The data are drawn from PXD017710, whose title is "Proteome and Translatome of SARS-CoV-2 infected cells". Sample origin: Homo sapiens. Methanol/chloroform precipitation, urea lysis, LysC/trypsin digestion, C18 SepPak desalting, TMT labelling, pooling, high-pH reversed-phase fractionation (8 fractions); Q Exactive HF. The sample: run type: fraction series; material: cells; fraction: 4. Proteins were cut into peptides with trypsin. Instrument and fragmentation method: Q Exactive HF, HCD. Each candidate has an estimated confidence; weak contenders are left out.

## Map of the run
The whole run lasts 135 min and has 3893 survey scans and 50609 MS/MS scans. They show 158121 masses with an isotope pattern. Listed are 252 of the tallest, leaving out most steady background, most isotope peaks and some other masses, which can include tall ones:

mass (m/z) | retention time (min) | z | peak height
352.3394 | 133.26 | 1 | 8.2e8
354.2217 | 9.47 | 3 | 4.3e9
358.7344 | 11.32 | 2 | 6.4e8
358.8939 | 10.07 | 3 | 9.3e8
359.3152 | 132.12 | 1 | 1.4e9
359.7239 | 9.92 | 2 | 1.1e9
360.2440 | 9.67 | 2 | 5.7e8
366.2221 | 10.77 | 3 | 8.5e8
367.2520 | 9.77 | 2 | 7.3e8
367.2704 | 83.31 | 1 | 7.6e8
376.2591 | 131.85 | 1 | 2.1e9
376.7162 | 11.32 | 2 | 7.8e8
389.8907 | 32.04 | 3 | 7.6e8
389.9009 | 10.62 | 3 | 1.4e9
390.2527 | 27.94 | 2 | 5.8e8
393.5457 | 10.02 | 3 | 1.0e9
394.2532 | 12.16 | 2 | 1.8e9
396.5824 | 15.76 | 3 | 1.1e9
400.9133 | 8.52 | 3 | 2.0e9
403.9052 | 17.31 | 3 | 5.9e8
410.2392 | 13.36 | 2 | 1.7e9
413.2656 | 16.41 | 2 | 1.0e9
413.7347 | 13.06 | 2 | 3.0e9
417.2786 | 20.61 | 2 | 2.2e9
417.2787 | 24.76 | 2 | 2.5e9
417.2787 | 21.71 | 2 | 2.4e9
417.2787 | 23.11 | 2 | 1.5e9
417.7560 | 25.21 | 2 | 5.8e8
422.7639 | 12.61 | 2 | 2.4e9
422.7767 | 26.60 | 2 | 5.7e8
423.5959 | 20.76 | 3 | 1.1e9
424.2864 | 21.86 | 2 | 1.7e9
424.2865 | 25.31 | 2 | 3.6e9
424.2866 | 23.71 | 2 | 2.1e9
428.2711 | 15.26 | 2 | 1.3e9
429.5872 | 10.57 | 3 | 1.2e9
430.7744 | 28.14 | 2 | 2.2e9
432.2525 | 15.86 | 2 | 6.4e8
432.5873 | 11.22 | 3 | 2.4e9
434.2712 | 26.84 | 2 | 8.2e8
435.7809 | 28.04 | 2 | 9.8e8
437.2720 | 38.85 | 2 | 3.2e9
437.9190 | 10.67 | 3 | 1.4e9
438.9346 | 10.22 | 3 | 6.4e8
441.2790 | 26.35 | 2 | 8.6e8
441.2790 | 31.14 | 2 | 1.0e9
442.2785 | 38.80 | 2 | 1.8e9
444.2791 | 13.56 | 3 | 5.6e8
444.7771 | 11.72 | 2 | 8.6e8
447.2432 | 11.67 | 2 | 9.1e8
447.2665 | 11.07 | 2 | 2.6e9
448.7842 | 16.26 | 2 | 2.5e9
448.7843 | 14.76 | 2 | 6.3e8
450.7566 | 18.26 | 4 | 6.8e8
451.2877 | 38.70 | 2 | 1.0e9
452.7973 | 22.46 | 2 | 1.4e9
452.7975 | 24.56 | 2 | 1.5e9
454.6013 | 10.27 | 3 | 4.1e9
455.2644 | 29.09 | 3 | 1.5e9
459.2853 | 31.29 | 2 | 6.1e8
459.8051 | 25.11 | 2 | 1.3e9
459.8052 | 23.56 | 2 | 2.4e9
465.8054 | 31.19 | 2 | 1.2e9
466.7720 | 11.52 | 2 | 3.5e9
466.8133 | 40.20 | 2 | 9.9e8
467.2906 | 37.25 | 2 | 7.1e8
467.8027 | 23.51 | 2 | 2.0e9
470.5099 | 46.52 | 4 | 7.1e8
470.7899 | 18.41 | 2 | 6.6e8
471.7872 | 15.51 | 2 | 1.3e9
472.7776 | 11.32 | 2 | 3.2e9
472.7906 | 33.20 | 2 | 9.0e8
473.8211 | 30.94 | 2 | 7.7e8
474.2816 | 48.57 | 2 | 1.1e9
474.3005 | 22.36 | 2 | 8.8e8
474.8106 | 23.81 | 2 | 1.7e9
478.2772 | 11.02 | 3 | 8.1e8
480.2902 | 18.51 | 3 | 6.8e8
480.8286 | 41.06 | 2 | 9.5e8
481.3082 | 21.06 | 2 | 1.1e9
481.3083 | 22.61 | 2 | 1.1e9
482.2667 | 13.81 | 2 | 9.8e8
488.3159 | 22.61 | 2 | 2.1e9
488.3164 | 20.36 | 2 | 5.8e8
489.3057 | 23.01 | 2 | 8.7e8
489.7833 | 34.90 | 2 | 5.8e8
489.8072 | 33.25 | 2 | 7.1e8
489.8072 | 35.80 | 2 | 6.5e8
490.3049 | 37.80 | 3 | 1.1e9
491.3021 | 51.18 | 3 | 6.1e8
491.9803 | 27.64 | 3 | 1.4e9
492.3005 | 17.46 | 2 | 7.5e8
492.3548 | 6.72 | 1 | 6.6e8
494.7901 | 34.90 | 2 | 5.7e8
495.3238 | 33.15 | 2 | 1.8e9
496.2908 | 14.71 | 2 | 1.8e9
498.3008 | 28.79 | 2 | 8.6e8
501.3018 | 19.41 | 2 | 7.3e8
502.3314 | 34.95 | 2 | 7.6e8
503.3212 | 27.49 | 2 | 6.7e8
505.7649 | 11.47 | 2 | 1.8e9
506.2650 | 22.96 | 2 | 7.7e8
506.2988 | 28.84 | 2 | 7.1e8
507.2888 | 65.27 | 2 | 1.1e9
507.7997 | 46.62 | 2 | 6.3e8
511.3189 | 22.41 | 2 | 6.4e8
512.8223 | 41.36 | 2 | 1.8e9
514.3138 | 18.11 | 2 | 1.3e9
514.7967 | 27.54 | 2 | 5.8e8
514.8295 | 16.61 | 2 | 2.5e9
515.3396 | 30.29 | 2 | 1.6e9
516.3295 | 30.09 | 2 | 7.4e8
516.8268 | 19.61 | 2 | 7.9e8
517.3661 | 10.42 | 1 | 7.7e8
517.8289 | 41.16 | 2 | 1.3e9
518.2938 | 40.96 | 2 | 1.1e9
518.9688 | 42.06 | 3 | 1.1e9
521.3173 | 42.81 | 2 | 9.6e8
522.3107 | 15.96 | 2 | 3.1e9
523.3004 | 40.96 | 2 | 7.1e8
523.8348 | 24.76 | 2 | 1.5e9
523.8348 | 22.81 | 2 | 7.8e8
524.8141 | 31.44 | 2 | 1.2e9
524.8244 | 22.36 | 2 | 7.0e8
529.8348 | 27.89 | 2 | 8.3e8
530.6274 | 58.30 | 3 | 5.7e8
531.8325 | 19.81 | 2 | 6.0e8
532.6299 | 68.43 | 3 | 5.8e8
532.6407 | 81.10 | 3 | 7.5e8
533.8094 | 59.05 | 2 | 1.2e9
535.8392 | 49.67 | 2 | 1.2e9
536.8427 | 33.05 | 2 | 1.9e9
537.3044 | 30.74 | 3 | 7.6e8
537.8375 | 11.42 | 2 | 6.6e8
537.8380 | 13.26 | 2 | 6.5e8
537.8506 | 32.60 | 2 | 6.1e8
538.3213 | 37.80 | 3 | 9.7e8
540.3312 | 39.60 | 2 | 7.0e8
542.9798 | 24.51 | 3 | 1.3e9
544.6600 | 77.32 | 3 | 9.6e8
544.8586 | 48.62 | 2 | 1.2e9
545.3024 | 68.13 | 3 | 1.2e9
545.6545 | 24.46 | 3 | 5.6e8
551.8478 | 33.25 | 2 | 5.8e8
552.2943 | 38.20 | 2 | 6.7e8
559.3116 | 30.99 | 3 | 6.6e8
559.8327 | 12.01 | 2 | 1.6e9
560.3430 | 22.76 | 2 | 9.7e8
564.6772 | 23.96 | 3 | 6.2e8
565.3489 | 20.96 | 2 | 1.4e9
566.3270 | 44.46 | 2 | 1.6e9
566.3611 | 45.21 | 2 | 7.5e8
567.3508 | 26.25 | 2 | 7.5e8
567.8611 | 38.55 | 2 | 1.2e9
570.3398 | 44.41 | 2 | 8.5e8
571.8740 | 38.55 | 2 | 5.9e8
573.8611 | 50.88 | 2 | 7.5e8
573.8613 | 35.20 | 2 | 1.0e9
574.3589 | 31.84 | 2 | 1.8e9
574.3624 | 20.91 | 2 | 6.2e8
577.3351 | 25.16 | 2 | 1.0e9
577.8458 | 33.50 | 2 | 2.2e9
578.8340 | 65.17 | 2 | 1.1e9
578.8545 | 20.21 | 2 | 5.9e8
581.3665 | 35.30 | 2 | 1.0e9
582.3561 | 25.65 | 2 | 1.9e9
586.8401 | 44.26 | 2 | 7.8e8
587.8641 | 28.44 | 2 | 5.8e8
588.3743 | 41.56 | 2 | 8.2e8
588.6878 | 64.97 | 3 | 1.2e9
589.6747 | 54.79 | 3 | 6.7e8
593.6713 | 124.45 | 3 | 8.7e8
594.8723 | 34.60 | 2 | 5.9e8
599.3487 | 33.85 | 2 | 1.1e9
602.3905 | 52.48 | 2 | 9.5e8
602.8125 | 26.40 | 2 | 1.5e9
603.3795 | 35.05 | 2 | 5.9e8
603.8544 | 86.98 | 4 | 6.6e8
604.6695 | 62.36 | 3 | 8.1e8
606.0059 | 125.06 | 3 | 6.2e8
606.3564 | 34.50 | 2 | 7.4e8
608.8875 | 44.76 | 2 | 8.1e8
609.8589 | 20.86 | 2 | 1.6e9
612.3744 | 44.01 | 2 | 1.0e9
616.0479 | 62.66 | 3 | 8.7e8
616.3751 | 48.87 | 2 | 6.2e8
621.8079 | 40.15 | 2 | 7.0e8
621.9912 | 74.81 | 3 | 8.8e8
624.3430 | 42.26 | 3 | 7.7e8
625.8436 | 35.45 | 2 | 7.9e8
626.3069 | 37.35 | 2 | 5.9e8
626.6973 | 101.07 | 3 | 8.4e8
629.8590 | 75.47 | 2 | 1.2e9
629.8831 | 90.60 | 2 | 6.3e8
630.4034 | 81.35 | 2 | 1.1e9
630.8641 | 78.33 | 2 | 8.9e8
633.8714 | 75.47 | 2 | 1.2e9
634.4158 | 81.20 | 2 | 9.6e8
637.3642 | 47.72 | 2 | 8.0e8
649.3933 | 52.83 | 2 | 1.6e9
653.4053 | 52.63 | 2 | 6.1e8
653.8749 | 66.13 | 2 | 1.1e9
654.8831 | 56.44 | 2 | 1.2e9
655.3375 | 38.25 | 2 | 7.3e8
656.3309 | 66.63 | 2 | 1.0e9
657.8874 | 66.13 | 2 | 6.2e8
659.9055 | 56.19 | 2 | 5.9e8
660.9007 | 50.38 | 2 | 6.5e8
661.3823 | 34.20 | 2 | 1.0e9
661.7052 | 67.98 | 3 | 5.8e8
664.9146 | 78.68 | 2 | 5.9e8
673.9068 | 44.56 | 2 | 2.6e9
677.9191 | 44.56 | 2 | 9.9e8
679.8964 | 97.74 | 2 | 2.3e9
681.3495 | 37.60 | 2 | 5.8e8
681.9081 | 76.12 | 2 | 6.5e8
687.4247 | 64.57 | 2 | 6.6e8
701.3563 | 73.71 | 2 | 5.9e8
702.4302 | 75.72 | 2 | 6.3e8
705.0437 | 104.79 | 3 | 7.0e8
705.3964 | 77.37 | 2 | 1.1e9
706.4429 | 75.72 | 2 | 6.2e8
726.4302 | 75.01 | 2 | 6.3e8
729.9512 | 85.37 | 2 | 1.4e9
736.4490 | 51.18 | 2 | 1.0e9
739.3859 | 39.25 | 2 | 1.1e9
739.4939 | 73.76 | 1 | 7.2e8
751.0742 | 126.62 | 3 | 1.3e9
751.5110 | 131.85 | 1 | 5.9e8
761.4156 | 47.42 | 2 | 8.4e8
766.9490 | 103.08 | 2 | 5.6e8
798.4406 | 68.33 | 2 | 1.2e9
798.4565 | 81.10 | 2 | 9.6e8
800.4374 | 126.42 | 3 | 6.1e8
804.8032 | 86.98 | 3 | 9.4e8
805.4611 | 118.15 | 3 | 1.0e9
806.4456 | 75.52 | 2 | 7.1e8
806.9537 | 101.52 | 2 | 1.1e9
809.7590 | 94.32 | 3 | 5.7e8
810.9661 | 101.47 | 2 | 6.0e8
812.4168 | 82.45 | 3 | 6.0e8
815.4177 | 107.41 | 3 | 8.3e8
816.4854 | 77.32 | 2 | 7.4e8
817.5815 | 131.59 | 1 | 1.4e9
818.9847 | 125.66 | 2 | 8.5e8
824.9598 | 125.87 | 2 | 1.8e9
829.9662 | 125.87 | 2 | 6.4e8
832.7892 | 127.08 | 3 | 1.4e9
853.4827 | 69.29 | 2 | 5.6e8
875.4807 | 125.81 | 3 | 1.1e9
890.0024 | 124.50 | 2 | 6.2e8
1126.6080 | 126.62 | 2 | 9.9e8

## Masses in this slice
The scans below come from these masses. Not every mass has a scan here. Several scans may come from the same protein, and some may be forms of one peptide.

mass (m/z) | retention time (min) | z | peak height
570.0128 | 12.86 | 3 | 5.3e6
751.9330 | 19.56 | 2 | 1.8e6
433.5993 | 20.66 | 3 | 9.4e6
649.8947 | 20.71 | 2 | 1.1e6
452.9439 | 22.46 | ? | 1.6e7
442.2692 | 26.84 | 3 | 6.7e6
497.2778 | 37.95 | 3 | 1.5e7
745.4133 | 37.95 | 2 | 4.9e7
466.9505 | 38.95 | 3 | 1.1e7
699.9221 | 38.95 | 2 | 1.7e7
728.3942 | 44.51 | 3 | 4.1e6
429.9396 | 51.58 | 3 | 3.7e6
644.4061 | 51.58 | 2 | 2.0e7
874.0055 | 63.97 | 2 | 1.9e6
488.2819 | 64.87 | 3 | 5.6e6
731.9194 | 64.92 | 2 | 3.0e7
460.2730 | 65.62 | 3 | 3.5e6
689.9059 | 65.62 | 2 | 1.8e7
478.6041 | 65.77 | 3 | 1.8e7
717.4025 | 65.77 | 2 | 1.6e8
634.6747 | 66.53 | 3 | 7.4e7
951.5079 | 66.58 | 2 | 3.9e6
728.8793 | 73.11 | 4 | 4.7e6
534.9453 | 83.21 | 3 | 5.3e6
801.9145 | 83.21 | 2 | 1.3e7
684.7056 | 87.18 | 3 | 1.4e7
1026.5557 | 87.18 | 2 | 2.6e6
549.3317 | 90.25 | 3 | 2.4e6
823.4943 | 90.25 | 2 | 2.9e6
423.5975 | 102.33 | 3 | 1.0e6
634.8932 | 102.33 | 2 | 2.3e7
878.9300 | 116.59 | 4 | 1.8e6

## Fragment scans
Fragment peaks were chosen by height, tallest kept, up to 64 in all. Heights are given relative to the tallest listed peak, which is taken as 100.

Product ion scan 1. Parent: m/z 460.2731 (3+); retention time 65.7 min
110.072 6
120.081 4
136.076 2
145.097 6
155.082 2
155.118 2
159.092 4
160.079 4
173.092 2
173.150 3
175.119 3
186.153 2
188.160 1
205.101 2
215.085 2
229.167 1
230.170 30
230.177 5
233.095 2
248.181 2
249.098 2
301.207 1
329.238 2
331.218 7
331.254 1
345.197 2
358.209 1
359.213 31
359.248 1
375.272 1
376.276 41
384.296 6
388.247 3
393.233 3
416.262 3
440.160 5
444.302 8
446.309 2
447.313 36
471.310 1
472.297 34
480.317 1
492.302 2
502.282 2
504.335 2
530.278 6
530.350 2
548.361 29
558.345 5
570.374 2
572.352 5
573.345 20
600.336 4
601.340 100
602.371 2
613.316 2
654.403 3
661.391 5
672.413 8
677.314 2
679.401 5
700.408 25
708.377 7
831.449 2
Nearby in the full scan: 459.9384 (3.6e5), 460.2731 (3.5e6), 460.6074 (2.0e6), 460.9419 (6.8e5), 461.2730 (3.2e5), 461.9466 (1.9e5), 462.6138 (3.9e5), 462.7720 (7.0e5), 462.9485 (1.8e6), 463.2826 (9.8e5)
Peak annotations:
376.276 y1+ +K[TMT6plex]
447.313 y2+ +A
548.361 y3+ +T
679.401 y4+ +M
359.213 b1+ +[TMT6plex]-E
472.297 b2+ +L
601.340 b3+ +E
700.408 b4+ +V
831.449 b5+ +M
359.248 y1-NH3+
530.350 y3-H2O+
661.391 y4-H2O+
331.218 a1+
444.302 a2+
573.345 a3+
672.413 a4+
145.097 internal TA-CO
155.082 internal TA-H2O
173.092 internal TA
205.101 internal MT-CO
215.085 internal MT-H2O
233.095 internal MT
230.170 whole tag
Suggested sequence: [TMT6plex]-ELEVMTAK[TMT6plex]
Posterior probability: 99%
From: Nuclear mitotic apparatus protein 1 (NUMA1, Q14980)

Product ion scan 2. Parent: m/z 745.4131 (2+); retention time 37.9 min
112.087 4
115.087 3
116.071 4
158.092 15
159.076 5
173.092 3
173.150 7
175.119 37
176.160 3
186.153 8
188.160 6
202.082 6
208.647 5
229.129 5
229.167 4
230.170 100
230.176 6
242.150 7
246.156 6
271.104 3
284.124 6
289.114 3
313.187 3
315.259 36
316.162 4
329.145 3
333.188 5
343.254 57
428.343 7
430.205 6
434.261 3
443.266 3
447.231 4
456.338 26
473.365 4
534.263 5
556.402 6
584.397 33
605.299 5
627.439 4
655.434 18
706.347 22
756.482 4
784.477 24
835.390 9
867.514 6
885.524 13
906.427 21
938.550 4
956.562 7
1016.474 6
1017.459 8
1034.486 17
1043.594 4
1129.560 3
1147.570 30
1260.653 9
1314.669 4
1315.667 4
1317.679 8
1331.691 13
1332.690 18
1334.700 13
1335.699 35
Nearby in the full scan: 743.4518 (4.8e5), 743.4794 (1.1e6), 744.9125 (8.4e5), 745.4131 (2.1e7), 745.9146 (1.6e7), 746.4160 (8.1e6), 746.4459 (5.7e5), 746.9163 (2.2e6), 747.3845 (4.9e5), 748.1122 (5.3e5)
Peak annotations:
175.119 y1+ +R
246.156 y2+ +A
333.188 y3+ +S
447.231 y4+ +N
534.263 y5+ +S
605.299 y6+ +A
706.347 y7+ +T
835.390 y8+ +E
906.427 y9+ +A
1034.486 y10+ +Q
1147.570 y11+ +L
343.254 b1+ +[TMT6plex]-L
456.338 b2+ +L
584.397 b3+ +Q
655.434 b4+ +A
784.477 b5+ +E
885.524 b6+ +T
956.562 b7+ +A
1043.594 b8+ +S
158.092 y1-NH3+
229.129 y2-NH3+
316.162 y3-NH3+
430.205 y4-NH3+
1016.474 y10-H2O+
1017.459 y10-NH3+
1129.560 y11-H2O+
867.514 b6-H2O+
938.550 b7-H2O+
315.259 a1+
428.343 a2+
556.402 a3+
627.439 a4+
756.482 a5+
159.076 internal AS
173.092 internal TA
202.082 internal SN
242.150 internal LQ
271.104 internal SNS-H2O
289.114 internal SNS
313.187 internal LQA
329.145 internal QAE
112.087 R-NH3 immonium
230.170 whole tag
Suggested sequence: [TMT6plex]-LLQAETASNSAR
Posterior probability: 99%
From: Nuclear mitotic apparatus protein 1 (NUMA1, Q14980)

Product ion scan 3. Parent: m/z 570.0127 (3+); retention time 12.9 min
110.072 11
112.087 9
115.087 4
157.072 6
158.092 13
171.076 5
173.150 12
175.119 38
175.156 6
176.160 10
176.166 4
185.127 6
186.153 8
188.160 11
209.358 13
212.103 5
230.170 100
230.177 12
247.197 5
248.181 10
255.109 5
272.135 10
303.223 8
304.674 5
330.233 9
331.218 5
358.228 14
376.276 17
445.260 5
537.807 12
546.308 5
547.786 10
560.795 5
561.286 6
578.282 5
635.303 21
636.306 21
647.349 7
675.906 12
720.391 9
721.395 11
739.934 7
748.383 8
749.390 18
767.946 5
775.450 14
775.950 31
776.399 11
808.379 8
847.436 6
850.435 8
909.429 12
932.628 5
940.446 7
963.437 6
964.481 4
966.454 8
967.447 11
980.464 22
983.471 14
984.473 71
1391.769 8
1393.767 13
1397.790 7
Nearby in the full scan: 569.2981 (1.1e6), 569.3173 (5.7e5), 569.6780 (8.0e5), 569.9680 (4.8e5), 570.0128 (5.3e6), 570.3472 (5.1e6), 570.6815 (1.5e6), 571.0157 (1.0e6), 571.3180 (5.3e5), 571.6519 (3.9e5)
Peak annotations:
376.276 y1+ +K[TMT6plex]
932.628 y4+ +AQK[TMT6plex]
675.906 y8++
358.228 b1+ +[TMT6plex]-Q
445.260 b2+ +S
546.308 b3+ +T
776.399 b5+ +TE
847.436 b6+ +A
330.233 a1+
230.170 whole tag
Suggested sequence: [TMT6plex]-QSTTEAQK[TMT6plex]K[TMT6plex]
Posterior probability: 90%
From: Nuclear mitotic apparatus protein 1 (NUMA1, Q14980)

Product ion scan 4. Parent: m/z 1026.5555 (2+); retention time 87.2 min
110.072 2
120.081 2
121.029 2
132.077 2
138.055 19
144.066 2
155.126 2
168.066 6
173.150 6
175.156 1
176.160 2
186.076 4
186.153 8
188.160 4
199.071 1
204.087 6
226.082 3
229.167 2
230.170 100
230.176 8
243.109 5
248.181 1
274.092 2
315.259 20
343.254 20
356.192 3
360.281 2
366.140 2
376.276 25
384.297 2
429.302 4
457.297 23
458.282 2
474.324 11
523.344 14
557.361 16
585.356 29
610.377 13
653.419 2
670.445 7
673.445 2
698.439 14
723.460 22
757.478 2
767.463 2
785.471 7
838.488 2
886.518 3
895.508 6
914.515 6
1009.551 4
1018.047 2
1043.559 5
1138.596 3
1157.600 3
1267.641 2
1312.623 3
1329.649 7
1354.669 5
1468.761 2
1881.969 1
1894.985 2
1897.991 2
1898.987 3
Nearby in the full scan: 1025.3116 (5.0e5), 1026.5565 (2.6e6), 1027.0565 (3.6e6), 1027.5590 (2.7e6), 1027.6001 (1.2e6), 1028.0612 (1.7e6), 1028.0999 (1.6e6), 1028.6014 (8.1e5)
Peak annotations:
376.276 y1+ +K[TMT6plex]
523.344 y2+ +F
610.377 y3+ +S
723.460 y4+ +L
838.488 y5+ +D
895.508 y6+ +G
1009.551 y7+ +N
1138.596 y8+ +E
1267.641 y9+ +E
1354.669 y10+ +S
343.254 b1+ +[TMT6plex]-I
457.297 b2+ +N
585.356 b3+ +Q
698.439 b4+ +L
785.471 b5+ +S
914.515 b6+ +E
1043.559 b7+ +E
1157.600 b8+ +N
1329.649 b10+ +GD
767.463 b5-H2O+
1312.623 b10-NH3+
315.259 a1+
429.302 a2+
557.361 a3+
670.445 a4+
757.478 a5+
886.518 a6+
1018.047 p-NH3++
243.109 internal NQ
356.192 internal NQL
120.081 F immonium
230.170 whole tag
Suggested sequence: [TMT6plex]-INQLSEENGDLSFK[TMT6plex]
Posterior probability: 99%
From: Nuclear mitotic apparatus protein 1 (NUMA1, Q14980)

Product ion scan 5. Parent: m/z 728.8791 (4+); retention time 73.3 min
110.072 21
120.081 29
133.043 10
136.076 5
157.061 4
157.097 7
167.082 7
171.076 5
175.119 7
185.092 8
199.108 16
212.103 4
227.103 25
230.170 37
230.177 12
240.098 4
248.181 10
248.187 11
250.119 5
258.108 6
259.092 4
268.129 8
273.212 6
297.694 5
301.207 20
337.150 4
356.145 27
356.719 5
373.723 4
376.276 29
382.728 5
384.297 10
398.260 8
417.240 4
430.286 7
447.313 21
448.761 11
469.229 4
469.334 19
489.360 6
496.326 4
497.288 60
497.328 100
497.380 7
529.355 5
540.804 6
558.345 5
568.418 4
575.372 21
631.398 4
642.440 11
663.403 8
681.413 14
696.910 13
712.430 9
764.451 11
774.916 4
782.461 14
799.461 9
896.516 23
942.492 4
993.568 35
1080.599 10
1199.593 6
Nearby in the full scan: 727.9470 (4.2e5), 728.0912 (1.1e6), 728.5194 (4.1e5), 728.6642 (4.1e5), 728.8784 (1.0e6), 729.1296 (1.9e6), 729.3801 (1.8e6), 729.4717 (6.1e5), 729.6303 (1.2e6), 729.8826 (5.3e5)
Peak annotations:
376.276 y1+ +K[TMT6plex]
447.313 y2+ +A
575.372 y3+ +Q
712.430 y4+ +H
356.719 y4++
799.461 y5+ +S
896.516 y6+ +P
448.761 y6++
993.568 y7+ +P
497.288 y7++
1080.599 y8+ +S
540.804 y8++
774.916 y12++
301.207 b1+ +[TMT6plex]-A
398.260 b2+ +P
497.328 b3+ +V
681.413 b5+ +PS
782.461 b6+ +T
942.492 b7+ +C[Carbamidomethyl]
430.286 y2-NH3+
558.345 y3-NH3+
663.403 b5-H2O+
764.451 b6-H2O+
1199.593 b10-H2O+
273.212 a1+
469.334 a3+
157.097 internal PS-CO
167.082 internal PS-H2O
185.092 internal PS
199.108 internal PE-CO
227.103 internal PE
259.092 internal EE
356.145 internal PEE
469.229 internal PEEL
110.072 H immonium
120.081 F immonium
133.043 C(cam) immonium
230.170 whole tag
Suggested sequence: [TMT6plex]-APVPSTC[Carbamidomethyl]SSTFPEELSPPSHQAK[TMT6plex]
Posterior probability: 99%
From: Nuclear mitotic apparatus protein 1 (NUMA1, Q14980)

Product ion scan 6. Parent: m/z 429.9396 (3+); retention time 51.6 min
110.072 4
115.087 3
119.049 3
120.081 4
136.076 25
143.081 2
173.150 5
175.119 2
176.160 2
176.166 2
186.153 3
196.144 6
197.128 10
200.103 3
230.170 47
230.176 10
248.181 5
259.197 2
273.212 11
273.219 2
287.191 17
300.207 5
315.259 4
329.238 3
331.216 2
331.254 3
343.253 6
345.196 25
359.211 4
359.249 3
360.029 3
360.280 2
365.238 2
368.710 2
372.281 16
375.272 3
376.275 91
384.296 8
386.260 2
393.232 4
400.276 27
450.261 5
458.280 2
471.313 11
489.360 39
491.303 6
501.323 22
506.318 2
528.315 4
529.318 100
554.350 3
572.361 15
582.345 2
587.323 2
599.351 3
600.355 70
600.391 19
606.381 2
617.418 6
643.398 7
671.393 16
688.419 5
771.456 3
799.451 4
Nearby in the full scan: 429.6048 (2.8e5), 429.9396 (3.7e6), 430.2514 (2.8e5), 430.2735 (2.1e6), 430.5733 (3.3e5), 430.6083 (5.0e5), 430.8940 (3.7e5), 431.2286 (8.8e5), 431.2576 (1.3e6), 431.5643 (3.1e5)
Peak annotations:
376.275 y1+ +K[TMT6plex]
489.360 y2+ +I
617.418 y3+ +Q
287.191 b1+ +[TMT6plex]-G
400.276 b2+ +L
529.318 b3+ +E
600.355 b4+ +A
671.393 b5+ +A
799.451 b6+ +Q
359.249 y1-NH3+
600.391 y3-NH3+
582.345 b4-H2O+
259.197 a1+
372.281 a2+
501.323 a3+
572.361 a4+
643.398 a5+
771.456 a6+
115.087 internal AA-CO
143.081 internal AA
200.103 internal AQ
230.170 whole tag
Suggested sequence: [TMT6plex]-GLEAAQIK[TMT6plex]
Posterior probability: 99%
From: Nuclear mitotic apparatus protein 1 (NUMA1, Q14980)

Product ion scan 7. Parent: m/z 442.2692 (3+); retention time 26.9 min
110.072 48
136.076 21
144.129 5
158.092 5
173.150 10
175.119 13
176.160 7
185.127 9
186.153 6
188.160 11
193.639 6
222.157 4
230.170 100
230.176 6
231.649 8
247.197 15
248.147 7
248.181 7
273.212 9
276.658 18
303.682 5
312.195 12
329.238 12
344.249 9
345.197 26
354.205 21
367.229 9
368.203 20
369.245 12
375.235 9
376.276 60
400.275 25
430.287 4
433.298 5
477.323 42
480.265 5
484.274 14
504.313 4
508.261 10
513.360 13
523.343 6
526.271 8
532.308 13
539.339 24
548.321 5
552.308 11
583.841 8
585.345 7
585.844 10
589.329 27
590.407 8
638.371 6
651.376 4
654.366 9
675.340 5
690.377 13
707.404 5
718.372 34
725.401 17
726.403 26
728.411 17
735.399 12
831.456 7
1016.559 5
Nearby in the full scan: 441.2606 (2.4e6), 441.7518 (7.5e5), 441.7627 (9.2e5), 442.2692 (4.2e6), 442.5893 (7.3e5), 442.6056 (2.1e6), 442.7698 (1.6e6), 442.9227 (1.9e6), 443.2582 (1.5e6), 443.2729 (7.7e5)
Peak annotations:
376.276 y1+ +K[TMT6plex]
477.323 y2+ +T
590.407 y3+ +L
193.639 b1++ +[TMT6plex]-R
303.682 b3++ +YG
735.399 b4+ +E
368.203 b4++
532.308 b2-NH3+
589.329 b3-NH3+
718.372 b4-NH3+
831.456 b5-NH3+
707.404 a4+
136.076 Y immonium
230.170 whole tag
Suggested sequence: [TMT6plex]-RYGELTK[TMT6plex]
Posterior probability: 90%
From: Coiled-coil and C2 domain-containing protein 1A (CC2D1A, Q6P1N0)

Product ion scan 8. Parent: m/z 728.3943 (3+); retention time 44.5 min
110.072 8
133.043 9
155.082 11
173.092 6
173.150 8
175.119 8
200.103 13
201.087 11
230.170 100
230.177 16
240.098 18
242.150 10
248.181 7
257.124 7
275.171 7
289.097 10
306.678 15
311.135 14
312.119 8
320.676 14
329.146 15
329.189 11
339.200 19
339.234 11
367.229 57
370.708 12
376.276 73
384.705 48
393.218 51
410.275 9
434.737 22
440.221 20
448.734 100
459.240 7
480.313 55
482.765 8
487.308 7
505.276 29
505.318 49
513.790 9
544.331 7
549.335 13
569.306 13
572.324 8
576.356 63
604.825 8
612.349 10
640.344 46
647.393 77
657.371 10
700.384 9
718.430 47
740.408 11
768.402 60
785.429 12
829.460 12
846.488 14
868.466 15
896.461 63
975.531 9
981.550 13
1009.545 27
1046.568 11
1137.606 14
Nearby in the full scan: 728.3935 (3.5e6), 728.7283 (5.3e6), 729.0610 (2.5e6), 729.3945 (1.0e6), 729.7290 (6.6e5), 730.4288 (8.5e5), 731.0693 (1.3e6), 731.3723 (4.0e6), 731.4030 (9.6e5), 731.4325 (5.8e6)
Peak annotations:
376.276 y1+ +K[TMT6plex]
505.318 y2+ +E
576.356 y3+ +A
647.393 y4+ +A
718.430 y5+ +A
846.488 y6+ +Q
975.531 y7+ +E
1046.568 y8+ +A
367.229 b1+ +[TMT6plex]-H
480.313 b2+ +L
640.344 b3+ +C[Carbamidomethyl]
320.676 b3++
768.402 b4+ +Q
384.705 b4++
896.461 b5+ +Q
448.734 b5++
1009.545 b6+ +L
505.276 b6++
1137.606 b7+ +Q
569.306 b7++
604.825 b8++ +A
487.308 y2-H2O+
829.460 y6-NH3+
440.221 b5-NH3++
339.234 a1+
612.349 a3+
740.408 a4+
868.466 a5+
981.550 a6+
173.092 internal AE-CO
200.103 internal QA
201.087 internal AE
242.150 internal QL
257.124 internal QQ
289.097 internal C[Carbamidomethyl]Q
311.135 internal QAE-H2O
329.146 internal QAE
110.072 H immonium
133.043 C(cam) immonium
230.170 whole tag
Suggested sequence: [TMT6plex]-HLC[Carbamidomethyl]QQLQAEQAAAEK[TMT6plex]
Posterior probability: 99%
From: Nuclear mitotic apparatus protein 1 (NUMA1, Q14980)

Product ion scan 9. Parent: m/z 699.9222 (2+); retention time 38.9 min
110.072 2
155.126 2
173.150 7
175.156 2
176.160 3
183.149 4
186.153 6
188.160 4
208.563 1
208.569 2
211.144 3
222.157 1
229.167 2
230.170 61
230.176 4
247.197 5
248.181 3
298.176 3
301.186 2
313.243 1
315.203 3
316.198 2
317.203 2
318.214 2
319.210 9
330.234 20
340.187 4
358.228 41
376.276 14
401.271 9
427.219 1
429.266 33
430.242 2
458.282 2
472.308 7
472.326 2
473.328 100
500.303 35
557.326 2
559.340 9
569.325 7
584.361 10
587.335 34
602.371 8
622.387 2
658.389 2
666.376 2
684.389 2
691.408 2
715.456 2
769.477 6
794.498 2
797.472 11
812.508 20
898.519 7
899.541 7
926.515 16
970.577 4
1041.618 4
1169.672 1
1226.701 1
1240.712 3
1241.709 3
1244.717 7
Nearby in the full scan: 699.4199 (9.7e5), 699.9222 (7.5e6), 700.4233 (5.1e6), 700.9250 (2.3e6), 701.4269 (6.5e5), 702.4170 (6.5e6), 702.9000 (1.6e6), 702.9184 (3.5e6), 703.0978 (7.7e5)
Peak annotations:
376.276 y1+ +K[TMT6plex]
473.328 y2+ +P
602.371 y3+ +E
715.456 y4+ +L
812.508 y5+ +P
899.541 y6+ +S
970.577 y7+ +A
1041.618 y8+ +A
358.228 b1+ +[TMT6plex]-Q
429.266 b2+ +A
500.303 b3+ +A
587.335 b4+ +S
684.389 b5+ +P
797.472 b6+ +L
926.515 b7+ +E
584.361 y3-H2O+
794.498 y5-H2O+
569.325 b4-H2O+
666.376 b5-H2O+
330.234 a1+
401.271 a2+
472.308 a3+
559.340 a4+
769.477 a6+
898.519 a7+
691.408 p-NH3++
183.149 internal PL-CO
211.144 internal PL
298.176 internal SPL
340.187 internal PLE
427.219 internal SPLE
230.170 whole tag
Suggested sequence: [TMT6plex]-QAASPLEPK[TMT6plex]
Posterior probability: 99%
From: Nuclear mitotic apparatus protein 1 (NUMA1, Q14980)

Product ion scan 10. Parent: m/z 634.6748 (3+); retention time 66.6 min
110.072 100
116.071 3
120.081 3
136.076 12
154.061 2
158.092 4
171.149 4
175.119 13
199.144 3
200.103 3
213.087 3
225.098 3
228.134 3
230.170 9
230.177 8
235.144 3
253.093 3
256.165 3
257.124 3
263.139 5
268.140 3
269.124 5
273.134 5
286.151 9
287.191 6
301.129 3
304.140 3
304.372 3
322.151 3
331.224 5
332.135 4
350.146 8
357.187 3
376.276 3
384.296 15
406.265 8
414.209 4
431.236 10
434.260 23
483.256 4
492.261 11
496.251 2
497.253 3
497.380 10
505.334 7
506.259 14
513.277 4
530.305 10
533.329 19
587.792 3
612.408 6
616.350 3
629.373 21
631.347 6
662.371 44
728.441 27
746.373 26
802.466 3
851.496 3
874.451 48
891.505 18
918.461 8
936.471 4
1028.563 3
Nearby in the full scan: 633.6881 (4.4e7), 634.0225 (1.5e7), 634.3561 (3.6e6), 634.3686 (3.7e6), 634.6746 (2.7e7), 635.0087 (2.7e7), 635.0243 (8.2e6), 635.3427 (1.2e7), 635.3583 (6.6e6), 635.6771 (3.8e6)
Peak annotations:
175.119 y1+ +R
431.236 y4+ +GAQ
530.305 y5+ +V
629.373 y6+ +V
728.441 y7+ +V
891.505 y8+ +Y
1028.563 y9+ +H
287.191 b1+ +[TMT6plex]-G
434.260 b2+ +F
533.329 b3+ +V
662.371 b4+ +E
874.451 b6+ +PD
506.259 b7++ +H
587.792 b8++ +Y
158.092 y1-NH3+
286.151 y2-NH3+
357.187 y3-NH3+
414.209 y4-NH3+
513.277 y5-NH3+
497.253 b7-H2O++
406.265 a2+
505.334 a3+
171.149 internal VV-CO
199.144 internal VV
200.103 internal AQ
213.087 internal PD
225.098 internal DH-CO
228.134 internal VGA
235.144 internal YV-CO
253.093 internal DH
256.165 internal VVG
257.124 internal GAQ
263.139 internal YV
273.134 internal HY-CO
301.129 internal HY
350.146 internal PDH
110.072 H immonium
120.081 F immonium
136.076 Y immonium
230.170 whole tag
Suggested sequence: [TMT6plex]-GFVEPDHYVVVGAQR
Posterior probability: 99%
From: Transferrin receptor protein 1 (TFRC, P02786)

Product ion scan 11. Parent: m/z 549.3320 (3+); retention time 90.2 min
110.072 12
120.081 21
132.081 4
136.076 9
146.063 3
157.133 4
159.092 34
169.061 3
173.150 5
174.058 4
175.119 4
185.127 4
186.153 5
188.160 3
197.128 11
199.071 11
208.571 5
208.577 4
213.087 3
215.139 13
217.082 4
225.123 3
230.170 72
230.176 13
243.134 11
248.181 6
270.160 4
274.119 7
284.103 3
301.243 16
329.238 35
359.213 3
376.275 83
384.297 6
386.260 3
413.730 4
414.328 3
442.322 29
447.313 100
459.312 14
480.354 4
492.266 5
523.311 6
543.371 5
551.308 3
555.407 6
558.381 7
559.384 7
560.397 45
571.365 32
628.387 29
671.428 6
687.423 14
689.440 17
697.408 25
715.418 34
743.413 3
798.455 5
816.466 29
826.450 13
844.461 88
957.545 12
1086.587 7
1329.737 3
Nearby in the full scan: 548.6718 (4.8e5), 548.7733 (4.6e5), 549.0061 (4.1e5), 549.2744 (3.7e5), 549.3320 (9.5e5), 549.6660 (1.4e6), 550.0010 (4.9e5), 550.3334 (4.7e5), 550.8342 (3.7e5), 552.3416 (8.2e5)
Peak annotations:
376.275 y1+ +K[TMT6plex]
447.313 y2+ +A
560.397 y3+ +L
689.440 y4+ +E
359.213 y8+++
329.238 b1+ +[TMT6plex]-V
442.322 b2+ +L
571.365 b3+ +E
628.387 b4+ +G
715.418 b5+ +S
844.461 b6+ +E
957.545 b7+ +L
1086.587 b8+ +E
671.428 y4-H2O+
697.408 b5-H2O+
826.450 b6-H2O+
301.243 a1+
414.328 a2+
543.371 a3+
687.423 a5+
816.466 a6+
157.133 internal LA-CO
185.127 internal LA
199.071 internal SE-H2O
215.139 internal LE-CO
217.082 internal SE
225.123 internal LE-H2O
243.134 internal LE
230.170 whole tag
Suggested sequence: [TMT6plex]-VLEGSELELAK[TMT6plex]
Posterior probability: 99%
From: Nuclear mitotic apparatus protein 1 (NUMA1, Q14980)

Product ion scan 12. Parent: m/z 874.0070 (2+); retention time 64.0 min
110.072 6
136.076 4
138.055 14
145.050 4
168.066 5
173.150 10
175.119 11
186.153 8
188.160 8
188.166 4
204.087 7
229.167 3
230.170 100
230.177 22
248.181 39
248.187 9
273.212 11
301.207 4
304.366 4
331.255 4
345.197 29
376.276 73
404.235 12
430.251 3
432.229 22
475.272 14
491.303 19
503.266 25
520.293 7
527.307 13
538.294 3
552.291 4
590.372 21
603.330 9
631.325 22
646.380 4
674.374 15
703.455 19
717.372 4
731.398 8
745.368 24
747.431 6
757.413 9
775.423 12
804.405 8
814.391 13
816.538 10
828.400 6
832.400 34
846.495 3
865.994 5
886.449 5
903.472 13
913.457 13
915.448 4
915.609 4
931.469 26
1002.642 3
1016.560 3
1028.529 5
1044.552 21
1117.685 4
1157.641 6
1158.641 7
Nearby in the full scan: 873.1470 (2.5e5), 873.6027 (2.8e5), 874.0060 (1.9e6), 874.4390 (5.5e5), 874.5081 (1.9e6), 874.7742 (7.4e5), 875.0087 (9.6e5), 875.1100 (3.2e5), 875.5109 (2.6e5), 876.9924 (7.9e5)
Peak annotations:
376.276 y1+ +K[TMT6plex]
491.303 y2+ +D
590.372 y3+ +V
703.455 y4+ +I
816.538 y5+ +I
915.609 y6+ +V
1002.642 y7+ +S
345.197 b1+ +[TMT6plex]-D
432.229 b2+ +S
503.266 b3+ +A
631.325 b4+ +Q
745.368 b5+ +N
832.400 b6+ +S
931.469 b7+ +V
1044.552 b8+ +I
1157.641 b9+ +I
814.391 b6-H2O+
913.457 b7-H2O+
404.235 a2+
475.272 a3+
603.330 a4+
717.372 a5+
804.405 a6+
903.472 a7+
1016.560 a8+
230.170 whole tag
1158.641 b9+ 13C
Suggested sequence: [TMT6plex]-DSAQNSVIIVDK[TMT6plex]
Posterior probability: 99%
From: Transferrin receptor protein 1 (TFRC, P02786)

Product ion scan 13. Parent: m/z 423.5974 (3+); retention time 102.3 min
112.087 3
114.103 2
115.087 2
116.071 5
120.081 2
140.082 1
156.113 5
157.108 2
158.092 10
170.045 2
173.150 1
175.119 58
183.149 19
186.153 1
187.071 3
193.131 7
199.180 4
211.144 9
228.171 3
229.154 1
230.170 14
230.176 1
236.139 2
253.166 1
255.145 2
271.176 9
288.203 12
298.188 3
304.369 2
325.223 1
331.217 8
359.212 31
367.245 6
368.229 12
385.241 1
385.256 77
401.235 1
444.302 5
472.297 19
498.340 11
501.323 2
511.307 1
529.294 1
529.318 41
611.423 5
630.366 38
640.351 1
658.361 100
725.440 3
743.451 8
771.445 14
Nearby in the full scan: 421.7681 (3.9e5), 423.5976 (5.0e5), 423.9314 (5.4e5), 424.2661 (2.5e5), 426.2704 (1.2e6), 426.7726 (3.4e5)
Peak annotations:
175.119 y1+ +R
288.203 y2+ +L
385.256 y3+ +P
193.131 y3++
498.340 y4+ +I
611.423 y5+ +L
359.212 b1+ +[TMT6plex]-E
472.297 b2+ +L
529.318 b3+ +G
658.361 b4+ +E
771.445 b5+ +L
157.108 y1-H2O+
158.092 y1-NH3+
271.176 y2-NH3+
367.245 y3-H2O+
368.229 y3-NH3+
511.307 b3-H2O+
640.351 b4-H2O+
331.217 a1+
444.302 a2+
501.323 a3+
630.366 a4+
743.451 a5+
183.149 internal IP-CO
187.071 internal GE
211.144 internal IP
112.087 R-NH3 immonium
230.170 whole tag
Suggested sequence: [TMT6plex]-ELGELIPLR
Posterior probability: 99%
From: Nuclear mitotic apparatus protein 1 (NUMA1, Q14980)

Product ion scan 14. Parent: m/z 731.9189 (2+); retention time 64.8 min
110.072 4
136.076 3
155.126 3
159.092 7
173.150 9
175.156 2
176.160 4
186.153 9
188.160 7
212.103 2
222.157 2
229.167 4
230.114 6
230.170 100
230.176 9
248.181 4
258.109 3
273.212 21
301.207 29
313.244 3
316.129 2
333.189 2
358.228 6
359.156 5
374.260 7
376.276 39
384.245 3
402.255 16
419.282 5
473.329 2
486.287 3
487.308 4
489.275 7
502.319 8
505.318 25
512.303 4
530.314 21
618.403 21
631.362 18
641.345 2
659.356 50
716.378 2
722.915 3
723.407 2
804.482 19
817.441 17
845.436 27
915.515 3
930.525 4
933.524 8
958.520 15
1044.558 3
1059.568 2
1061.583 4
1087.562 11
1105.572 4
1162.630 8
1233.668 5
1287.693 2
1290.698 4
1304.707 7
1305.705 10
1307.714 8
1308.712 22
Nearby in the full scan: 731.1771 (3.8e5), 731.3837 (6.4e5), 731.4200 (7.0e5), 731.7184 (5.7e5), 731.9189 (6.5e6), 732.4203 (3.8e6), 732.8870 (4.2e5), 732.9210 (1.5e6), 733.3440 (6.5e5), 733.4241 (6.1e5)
Peak annotations:
376.276 y1+ +K[TMT6plex]
505.318 y2+ +E
618.403 y3+ +L
804.482 y4+ +W
933.524 y5+ +E
1061.583 y6+ +Q
1162.630 y7+ +T
301.207 b1+ +[TMT6plex]-A
402.255 b2+ +T
530.314 b3+ +Q
659.356 b4+ +E
845.436 b5+ +W
958.520 b6+ +L
1087.562 b7+ +E
487.308 y2-H2O+
915.515 y5-H2O+
1044.558 y6-NH3+
384.245 b2-H2O+
512.303 b3-H2O+
641.345 b4-H2O+
273.212 a1+
374.260 a2+
502.319 a3+
631.362 a4+
817.441 a5+
930.525 a6+
1059.568 a7+
722.915 p-H2O++
723.407 p-NH3++
212.103 internal TQ-H2O
230.114 internal TQ
258.109 internal QE
316.129 internal EW
359.156 internal TQE
159.092 W immonium
230.170 whole tag
Suggested sequence: [TMT6plex]-ATQEWLEK[TMT6plex]
Posterior probability: 99%
From: Nuclear mitotic apparatus protein 1 (NUMA1, Q14980)

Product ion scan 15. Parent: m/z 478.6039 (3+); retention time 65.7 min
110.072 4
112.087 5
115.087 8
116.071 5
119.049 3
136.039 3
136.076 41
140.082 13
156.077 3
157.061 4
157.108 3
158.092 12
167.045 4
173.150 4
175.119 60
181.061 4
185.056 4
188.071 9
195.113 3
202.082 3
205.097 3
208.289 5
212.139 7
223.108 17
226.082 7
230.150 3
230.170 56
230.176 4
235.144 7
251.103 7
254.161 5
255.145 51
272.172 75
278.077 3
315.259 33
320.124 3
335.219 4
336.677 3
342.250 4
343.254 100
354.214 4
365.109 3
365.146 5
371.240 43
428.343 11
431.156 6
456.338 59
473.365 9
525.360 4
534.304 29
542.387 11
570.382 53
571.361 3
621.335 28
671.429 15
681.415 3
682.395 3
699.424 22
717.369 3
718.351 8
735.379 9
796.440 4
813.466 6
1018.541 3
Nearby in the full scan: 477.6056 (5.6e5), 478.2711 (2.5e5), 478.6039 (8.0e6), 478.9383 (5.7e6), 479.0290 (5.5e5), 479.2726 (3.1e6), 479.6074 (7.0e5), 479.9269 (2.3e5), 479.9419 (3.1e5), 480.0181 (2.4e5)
Peak annotations:
175.119 y1+ +R
272.172 y2+ +P
371.240 y3+ +V
534.304 y4+ +Y
621.335 y5+ +S
735.379 y6+ +N
343.254 b1+ +[TMT6plex]-L
456.338 b2+ +L
570.382 b3+ +N
699.424 b4+ +E
813.466 b5+ +N
157.108 y1-H2O+
158.092 y1-NH3+
254.161 y2-H2O+
255.145 y2-NH3+
354.214 y3-NH3+
717.369 y6-H2O+
718.351 y6-NH3+
681.415 b4-H2O+
682.395 b4-NH3+
796.440 b5-NH3+
315.259 a1+
428.343 a2+
542.387 a3+
671.429 a4+
202.082 internal NS
223.108 internal SY-CO
251.103 internal SY
365.146 internal NSY
112.087 R-NH3 immonium
136.076 Y immonium
230.170 whole tag
Suggested sequence: [TMT6plex]-LLNENSYVPR
Posterior probability: 99%
From: Transferrin receptor protein 1 (TFRC, P02786)

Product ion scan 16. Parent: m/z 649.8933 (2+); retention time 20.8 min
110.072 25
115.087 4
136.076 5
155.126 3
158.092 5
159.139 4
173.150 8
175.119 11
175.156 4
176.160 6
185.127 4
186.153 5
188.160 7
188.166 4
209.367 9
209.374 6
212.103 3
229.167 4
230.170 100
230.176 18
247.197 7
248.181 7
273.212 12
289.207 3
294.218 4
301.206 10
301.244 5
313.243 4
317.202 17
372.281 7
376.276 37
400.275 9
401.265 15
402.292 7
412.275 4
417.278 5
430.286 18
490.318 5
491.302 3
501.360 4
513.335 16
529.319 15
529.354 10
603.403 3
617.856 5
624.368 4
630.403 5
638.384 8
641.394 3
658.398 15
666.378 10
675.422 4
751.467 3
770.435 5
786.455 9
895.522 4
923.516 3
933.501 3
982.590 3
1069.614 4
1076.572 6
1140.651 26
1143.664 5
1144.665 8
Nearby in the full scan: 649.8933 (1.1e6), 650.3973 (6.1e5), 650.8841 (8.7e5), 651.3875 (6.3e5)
Peak annotations:
376.276 y1+ +K[TMT6plex]
513.335 y2+ +H
641.394 y3+ +Q
770.435 y4+ +E
982.590 y6+ +LV
317.202 b1+ +[TMT6plex]-S
430.286 b2+ +L
529.354 b3+ +V
658.398 b4+ +E
786.455 b5+ +Q
923.516 b6+ +H
624.368 y3-NH3+
412.275 b2-H2O+
289.207 a1+
402.292 a2+
501.360 a3+
630.403 a4+
895.522 a6+
110.072 H immonium
230.170 whole tag
Suggested sequence: [TMT6plex]-SLVEQHK[TMT6plex]
Posterior probability: 99%
From: Nuclear mitotic apparatus protein 1 (NUMA1, Q14980)

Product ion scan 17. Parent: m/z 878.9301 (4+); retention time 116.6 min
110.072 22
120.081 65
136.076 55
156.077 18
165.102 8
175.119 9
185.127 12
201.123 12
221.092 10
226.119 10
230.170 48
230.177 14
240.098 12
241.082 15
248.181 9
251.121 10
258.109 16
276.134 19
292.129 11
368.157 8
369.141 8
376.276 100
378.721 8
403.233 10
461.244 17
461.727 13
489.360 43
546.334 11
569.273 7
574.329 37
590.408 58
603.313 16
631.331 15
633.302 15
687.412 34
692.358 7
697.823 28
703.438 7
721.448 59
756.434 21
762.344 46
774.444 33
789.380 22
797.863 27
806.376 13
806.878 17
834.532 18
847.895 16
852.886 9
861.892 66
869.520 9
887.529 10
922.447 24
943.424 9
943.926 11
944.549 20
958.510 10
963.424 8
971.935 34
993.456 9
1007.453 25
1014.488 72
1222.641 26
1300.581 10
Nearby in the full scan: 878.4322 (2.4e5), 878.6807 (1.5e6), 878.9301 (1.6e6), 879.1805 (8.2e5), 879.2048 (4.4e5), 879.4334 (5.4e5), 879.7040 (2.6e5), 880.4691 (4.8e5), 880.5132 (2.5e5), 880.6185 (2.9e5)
Peak annotations:
376.276 y1+ +K[TMT6plex]
489.360 y2+ +L
590.408 y3+ +T
721.448 y4+ +M
834.532 y5+ +L
922.447 b5+
461.727 b5++
569.273 b7++ +SQ
633.302 b8++ +Q
697.823 b9++ +E
762.344 b10++ +E
797.863 b11++ +A
861.892 b12++ +Q
943.424 b13++ +Y
971.935 b14++ +G
1007.453 b15++ +A
703.438 y4-H2O+
852.886 b12-H2O++
963.424 b14-NH3++
221.092 internal YG
240.098 internal QE-H2O
258.109 internal QE
276.134 internal FQ
292.129 internal QY
120.081 F immonium
136.076 Y immonium
230.170 whole tag
943.926 b13++ 13C
Suggested sequence: [TMT6plex]-ERYEDSQQEEAQYGAMFQEQLMTLK[TMT6plex] with an M+2 precursor
Posterior probability: 98%
From: Nuclear mitotic apparatus protein 1 (NUMA1, Q14980)

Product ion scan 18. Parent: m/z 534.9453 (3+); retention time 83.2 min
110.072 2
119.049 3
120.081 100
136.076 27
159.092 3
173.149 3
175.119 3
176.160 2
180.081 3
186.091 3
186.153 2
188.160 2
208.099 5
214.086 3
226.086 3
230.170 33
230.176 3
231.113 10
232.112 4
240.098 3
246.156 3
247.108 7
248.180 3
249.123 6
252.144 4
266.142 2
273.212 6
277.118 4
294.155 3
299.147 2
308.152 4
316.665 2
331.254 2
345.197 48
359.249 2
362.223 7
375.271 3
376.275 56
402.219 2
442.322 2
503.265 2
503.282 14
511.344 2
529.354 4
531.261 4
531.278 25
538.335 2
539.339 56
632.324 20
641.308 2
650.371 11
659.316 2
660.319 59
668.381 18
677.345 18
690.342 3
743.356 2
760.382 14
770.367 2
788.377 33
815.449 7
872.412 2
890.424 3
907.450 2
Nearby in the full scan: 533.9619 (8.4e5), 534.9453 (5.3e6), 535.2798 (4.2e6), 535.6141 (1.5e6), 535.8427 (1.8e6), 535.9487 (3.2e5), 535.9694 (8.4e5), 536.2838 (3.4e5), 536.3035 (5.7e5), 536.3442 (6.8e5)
Peak annotations:
376.275 y1+ +K[TMT6plex]
539.339 y2+ +Y
668.381 y3+ +E
815.449 y4+ +F
345.197 b1+ +[TMT6plex]-D
531.278 b2+ +W
660.319 b3+ +E
788.377 b4+ +Q
359.249 y1-NH3+
650.371 y3-H2O+
770.367 b4-H2O+
503.282 a2+
632.324 a3+
760.382 a4+
249.123 internal FE-CO
277.118 internal FE
120.081 F immonium
136.076 Y immonium
159.092 W immonium
230.170 whole tag
Suggested sequence: [TMT6plex]-DWEQFEYK[TMT6plex]
Posterior probability: 99%
From: Nuclear mitotic apparatus protein 1 (NUMA1, Q14980)

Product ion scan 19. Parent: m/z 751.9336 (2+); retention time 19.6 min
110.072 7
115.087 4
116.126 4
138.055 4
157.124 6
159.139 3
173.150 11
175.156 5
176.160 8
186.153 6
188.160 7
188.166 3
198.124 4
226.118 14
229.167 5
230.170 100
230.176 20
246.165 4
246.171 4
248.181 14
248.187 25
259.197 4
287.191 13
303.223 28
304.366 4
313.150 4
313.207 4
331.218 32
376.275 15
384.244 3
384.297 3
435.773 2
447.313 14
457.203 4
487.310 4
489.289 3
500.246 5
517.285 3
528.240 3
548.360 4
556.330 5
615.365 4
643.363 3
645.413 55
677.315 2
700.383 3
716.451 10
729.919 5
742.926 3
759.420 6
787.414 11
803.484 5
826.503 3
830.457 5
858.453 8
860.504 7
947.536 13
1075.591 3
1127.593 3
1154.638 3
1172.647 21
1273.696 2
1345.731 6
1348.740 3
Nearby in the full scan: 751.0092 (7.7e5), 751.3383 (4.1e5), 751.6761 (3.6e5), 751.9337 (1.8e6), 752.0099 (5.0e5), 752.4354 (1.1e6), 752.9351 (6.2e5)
Peak annotations:
376.275 y1+ +K[TMT6plex]
447.313 y2+ +A
548.360 y3+ +T
645.413 y4+ +P
716.451 y5+ +A
803.484 y6+ +S
860.504 y7+ +G
947.536 y8+ +S
1075.591 y9+ +Q
1172.647 y10+ +P
331.218 b1+ +[TMT6plex]-T
556.330 b3+ +PQ
643.363 b4+ +S
700.383 b5+ +G
787.414 b6+ +S
858.453 b7+ +A
1127.593 b10+ +PTA
1154.638 y10-H2O+
303.223 a1+
615.365 a4+
759.420 a6+
830.457 a7+
742.926 p-H2O++
198.124 internal PQ-CO
226.118 internal PQ
313.150 internal PQS
457.203 internal PQSGS
528.240 internal PQSGSA
230.170 whole tag
Suggested sequence: [TMT6plex]-TPQSGSAPTAK[TMT6plex]
Posterior probability: 99%
From: Coiled-coil and C2 domain-containing protein 1A (CC2D1A, Q6P1N0)

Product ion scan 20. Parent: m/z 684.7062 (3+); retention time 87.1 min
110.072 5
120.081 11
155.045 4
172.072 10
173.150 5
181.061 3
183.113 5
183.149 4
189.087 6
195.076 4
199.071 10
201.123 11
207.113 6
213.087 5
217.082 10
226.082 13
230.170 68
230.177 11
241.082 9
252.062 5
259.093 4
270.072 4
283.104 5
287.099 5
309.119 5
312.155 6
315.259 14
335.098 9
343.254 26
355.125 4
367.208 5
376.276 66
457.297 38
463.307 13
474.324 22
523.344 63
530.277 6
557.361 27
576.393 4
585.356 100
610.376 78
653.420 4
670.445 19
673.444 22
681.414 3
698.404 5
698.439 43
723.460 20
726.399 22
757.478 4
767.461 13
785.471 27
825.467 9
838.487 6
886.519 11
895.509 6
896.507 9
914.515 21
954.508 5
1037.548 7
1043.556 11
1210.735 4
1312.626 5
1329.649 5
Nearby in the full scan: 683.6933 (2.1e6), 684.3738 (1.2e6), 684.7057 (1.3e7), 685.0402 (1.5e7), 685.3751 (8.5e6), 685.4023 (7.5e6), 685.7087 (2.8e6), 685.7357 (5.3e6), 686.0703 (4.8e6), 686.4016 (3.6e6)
The same neutral mass as scan 4, at another charge and at about the same time. The peaks in common include that scan's b7+, b10+, y1+, y2+, y3+, y4+, y5+ and y6+.
Peak annotations:
376.276 y1+ +K[TMT6plex]
523.344 y2+ +F
610.376 y3+ +S
723.460 y4+ +L
838.487 y5+ +D
895.509 y6+ +G
343.254 b1+ +[TMT6plex]-I
457.297 b2+ +N
585.356 b3+ +Q
698.439 b4+ +L
785.471 b5+ +S
914.515 b6+ +E
1043.556 b7+ +E
1329.649 b10+ +NGD
681.414 b4-NH3+
767.461 b5-H2O+
896.507 b6-H2O+
1312.626 b10-NH3+
315.259 a1+
557.361 a3+
670.445 a4+
757.478 a5+
886.519 a6+
172.072 internal NG
183.113 internal LS-H2O
189.087 internal SE-CO
199.071 internal SE-H2O
201.123 internal LS
217.082 internal SE
241.082 internal EE-H2O
259.093 internal EE
287.099 internal NGD
120.081 F immonium
230.170 whole tag
Suggested sequence: [TMT6plex]-INQLSEENGDLSFK[TMT6plex]
Posterior probability: 99%
From: Nuclear mitotic apparatus protein 1 (NUMA1, Q14980)

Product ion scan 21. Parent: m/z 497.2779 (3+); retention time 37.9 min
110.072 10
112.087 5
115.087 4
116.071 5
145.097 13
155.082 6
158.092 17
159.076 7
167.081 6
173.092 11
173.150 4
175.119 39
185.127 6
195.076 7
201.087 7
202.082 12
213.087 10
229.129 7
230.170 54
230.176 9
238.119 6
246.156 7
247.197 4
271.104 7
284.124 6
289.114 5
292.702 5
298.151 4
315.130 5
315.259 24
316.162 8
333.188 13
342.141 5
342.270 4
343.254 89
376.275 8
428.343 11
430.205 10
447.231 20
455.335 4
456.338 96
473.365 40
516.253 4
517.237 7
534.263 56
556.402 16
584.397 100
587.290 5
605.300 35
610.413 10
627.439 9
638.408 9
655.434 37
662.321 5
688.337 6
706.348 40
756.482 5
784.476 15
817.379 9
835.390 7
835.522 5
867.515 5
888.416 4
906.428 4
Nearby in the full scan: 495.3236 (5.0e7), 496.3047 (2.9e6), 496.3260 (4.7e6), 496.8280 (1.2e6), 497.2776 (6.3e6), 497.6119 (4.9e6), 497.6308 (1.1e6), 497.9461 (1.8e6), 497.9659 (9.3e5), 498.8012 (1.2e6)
Same neutral mass as scan 2, at another charge and at about the same time. The peaks in common include scan 2's y2+, y3+, y4+, y5+, y6+, y7+, y8+ and y9+.
Peak annotations:
175.119 y1+ +R
246.156 y2+ +A
333.188 y3+ +S
447.231 y4+ +N
534.263 y5+ +S
605.300 y6+ +A
706.348 y7+ +T
835.390 y8+ +E
906.428 y9+ +A
343.254 b1+ +[TMT6plex]-L
456.338 b2+ +L
584.397 b3+ +Q
655.434 b4+ +A
784.476 b5+ +E
158.092 y1-NH3+
229.129 y2-NH3+
316.162 y3-NH3+
430.205 y4-NH3+
516.253 y5-H2O+
517.237 y5-NH3+
587.290 y6-H2O+
688.337 y7-H2O+
817.379 y8-H2O+
888.416 y9-H2O+
638.408 b4-NH3+
867.515 b6-H2O+
315.259 a1+
428.343 a2+
556.402 a3+
627.439 a4+
756.482 a5+
145.097 internal TA-CO
155.082 internal TA-H2O
159.076 internal AS
173.092 internal TA
201.087 internal AE
202.082 internal SN
271.104 internal SNS-H2O
289.114 internal SNS
112.087 R-NH3 immonium
230.170 whole tag
Suggested sequence: [TMT6plex]-LLQAETASNSAR
Posterior probability: 99%
From: Nuclear mitotic apparatus protein 1 (NUMA1, Q14980)

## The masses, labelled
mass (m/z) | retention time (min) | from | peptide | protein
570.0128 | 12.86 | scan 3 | [TMT6plex]-QSTTEAQK[TMT6plex]K[TMT6plex] | NUMA1
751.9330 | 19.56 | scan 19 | [TMT6plex]-TPQSGSAPTAK[TMT6plex] | CC2D1A
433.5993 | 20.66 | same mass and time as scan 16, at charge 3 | [TMT6plex]-SLVEQHK[TMT6plex] | NUMA1
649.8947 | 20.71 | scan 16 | [TMT6plex]-SLVEQHK[TMT6plex] | NUMA1
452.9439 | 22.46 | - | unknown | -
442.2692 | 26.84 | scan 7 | [TMT6plex]-RYGELTK[TMT6plex] | CC2D1A
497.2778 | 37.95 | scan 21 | [TMT6plex]-LLQAETASNSAR | NUMA1
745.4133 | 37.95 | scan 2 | [TMT6plex]-LLQAETASNSAR | NUMA1
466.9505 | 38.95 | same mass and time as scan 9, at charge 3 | [TMT6plex]-QAASPLEPK[TMT6plex] | NUMA1
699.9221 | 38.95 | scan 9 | [TMT6plex]-QAASPLEPK[TMT6plex] | NUMA1
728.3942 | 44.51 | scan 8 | [TMT6plex]-HLC[Carbamidomethyl]QQLQAEQAAAEK[TMT6plex] | NUMA1
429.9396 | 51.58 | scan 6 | [TMT6plex]-GLEAAQIK[TMT6plex] | NUMA1
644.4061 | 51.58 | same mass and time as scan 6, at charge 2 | [TMT6plex]-GLEAAQIK[TMT6plex] | NUMA1
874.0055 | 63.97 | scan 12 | [TMT6plex]-DSAQNSVIIVDK[TMT6plex] | TFRC
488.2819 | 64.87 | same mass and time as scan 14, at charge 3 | [TMT6plex]-ATQEWLEK[TMT6plex] | NUMA1
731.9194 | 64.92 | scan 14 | [TMT6plex]-ATQEWLEK[TMT6plex] | NUMA1
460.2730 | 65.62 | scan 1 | [TMT6plex]-ELEVMTAK[TMT6plex] | NUMA1
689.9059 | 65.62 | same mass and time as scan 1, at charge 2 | [TMT6plex]-ELEVMTAK[TMT6plex] | NUMA1
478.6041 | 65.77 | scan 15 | [TMT6plex]-LLNENSYVPR | TFRC
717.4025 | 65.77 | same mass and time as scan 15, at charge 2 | [TMT6plex]-LLNENSYVPR | TFRC
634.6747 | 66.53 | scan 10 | [TMT6plex]-GFVEPDHYVVVGAQR | TFRC
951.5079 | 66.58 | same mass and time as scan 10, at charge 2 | [TMT6plex]-GFVEPDHYVVVGAQR | TFRC
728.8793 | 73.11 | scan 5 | [TMT6plex]-APVPSTC[Carbamidomethyl]SSTFPEELSPPSHQAK[TMT6plex] | NUMA1
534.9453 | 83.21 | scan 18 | [TMT6plex]-DWEQFEYK[TMT6plex] | NUMA1
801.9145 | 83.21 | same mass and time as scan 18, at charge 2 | [TMT6plex]-DWEQFEYK[TMT6plex] | NUMA1
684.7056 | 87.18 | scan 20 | [TMT6plex]-INQLSEENGDLSFK[TMT6plex] | NUMA1
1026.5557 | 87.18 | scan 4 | [TMT6plex]-INQLSEENGDLSFK[TMT6plex] | NUMA1
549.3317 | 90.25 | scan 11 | [TMT6plex]-VLEGSELELAK[TMT6plex] | NUMA1
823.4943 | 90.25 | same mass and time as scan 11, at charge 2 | [TMT6plex]-VLEGSELELAK[TMT6plex] | NUMA1
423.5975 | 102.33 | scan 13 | [TMT6plex]-ELGELIPLR | NUMA1
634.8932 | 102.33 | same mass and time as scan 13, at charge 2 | [TMT6plex]-ELGELIPLR | NUMA1
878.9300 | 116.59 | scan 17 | [TMT6plex]-ERYEDSQQEEAQYGAMFQEQLMTLK[TMT6plex] with an M+2 precursor | NUMA1

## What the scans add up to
- Scans 1, 2, 3, 4, 5, 6, 8, 9, 11, 13, 14, 16, 17, 18, 20 and 21: 14 peptides of Nuclear mitotic apparatus protein 1 (NUMA1, Q14980). These scans cover residues 87-97, 115-122, 154-176, 268-276, 313-326, 351-358, 745-751, 815-839, 1071-1078, 1271-1282, 1365-1379, 1405-1413, 1504-1511 and 2025-2033 of its 2115 residues.
- Scans 7 and 19: 2 peptides of Coiled-coil and C2 domain-containing protein 1A (CC2D1A, Q6P1N0). These scans cover residues 470-480 and 575-581 of its 951 residues.
- Scans 10, 12 and 15: 3 peptides of Transferrin receptor protein 1 (TFRC, P02786). These scans cover residues 146-155, 194-205 and 395-409 of its 760 residues.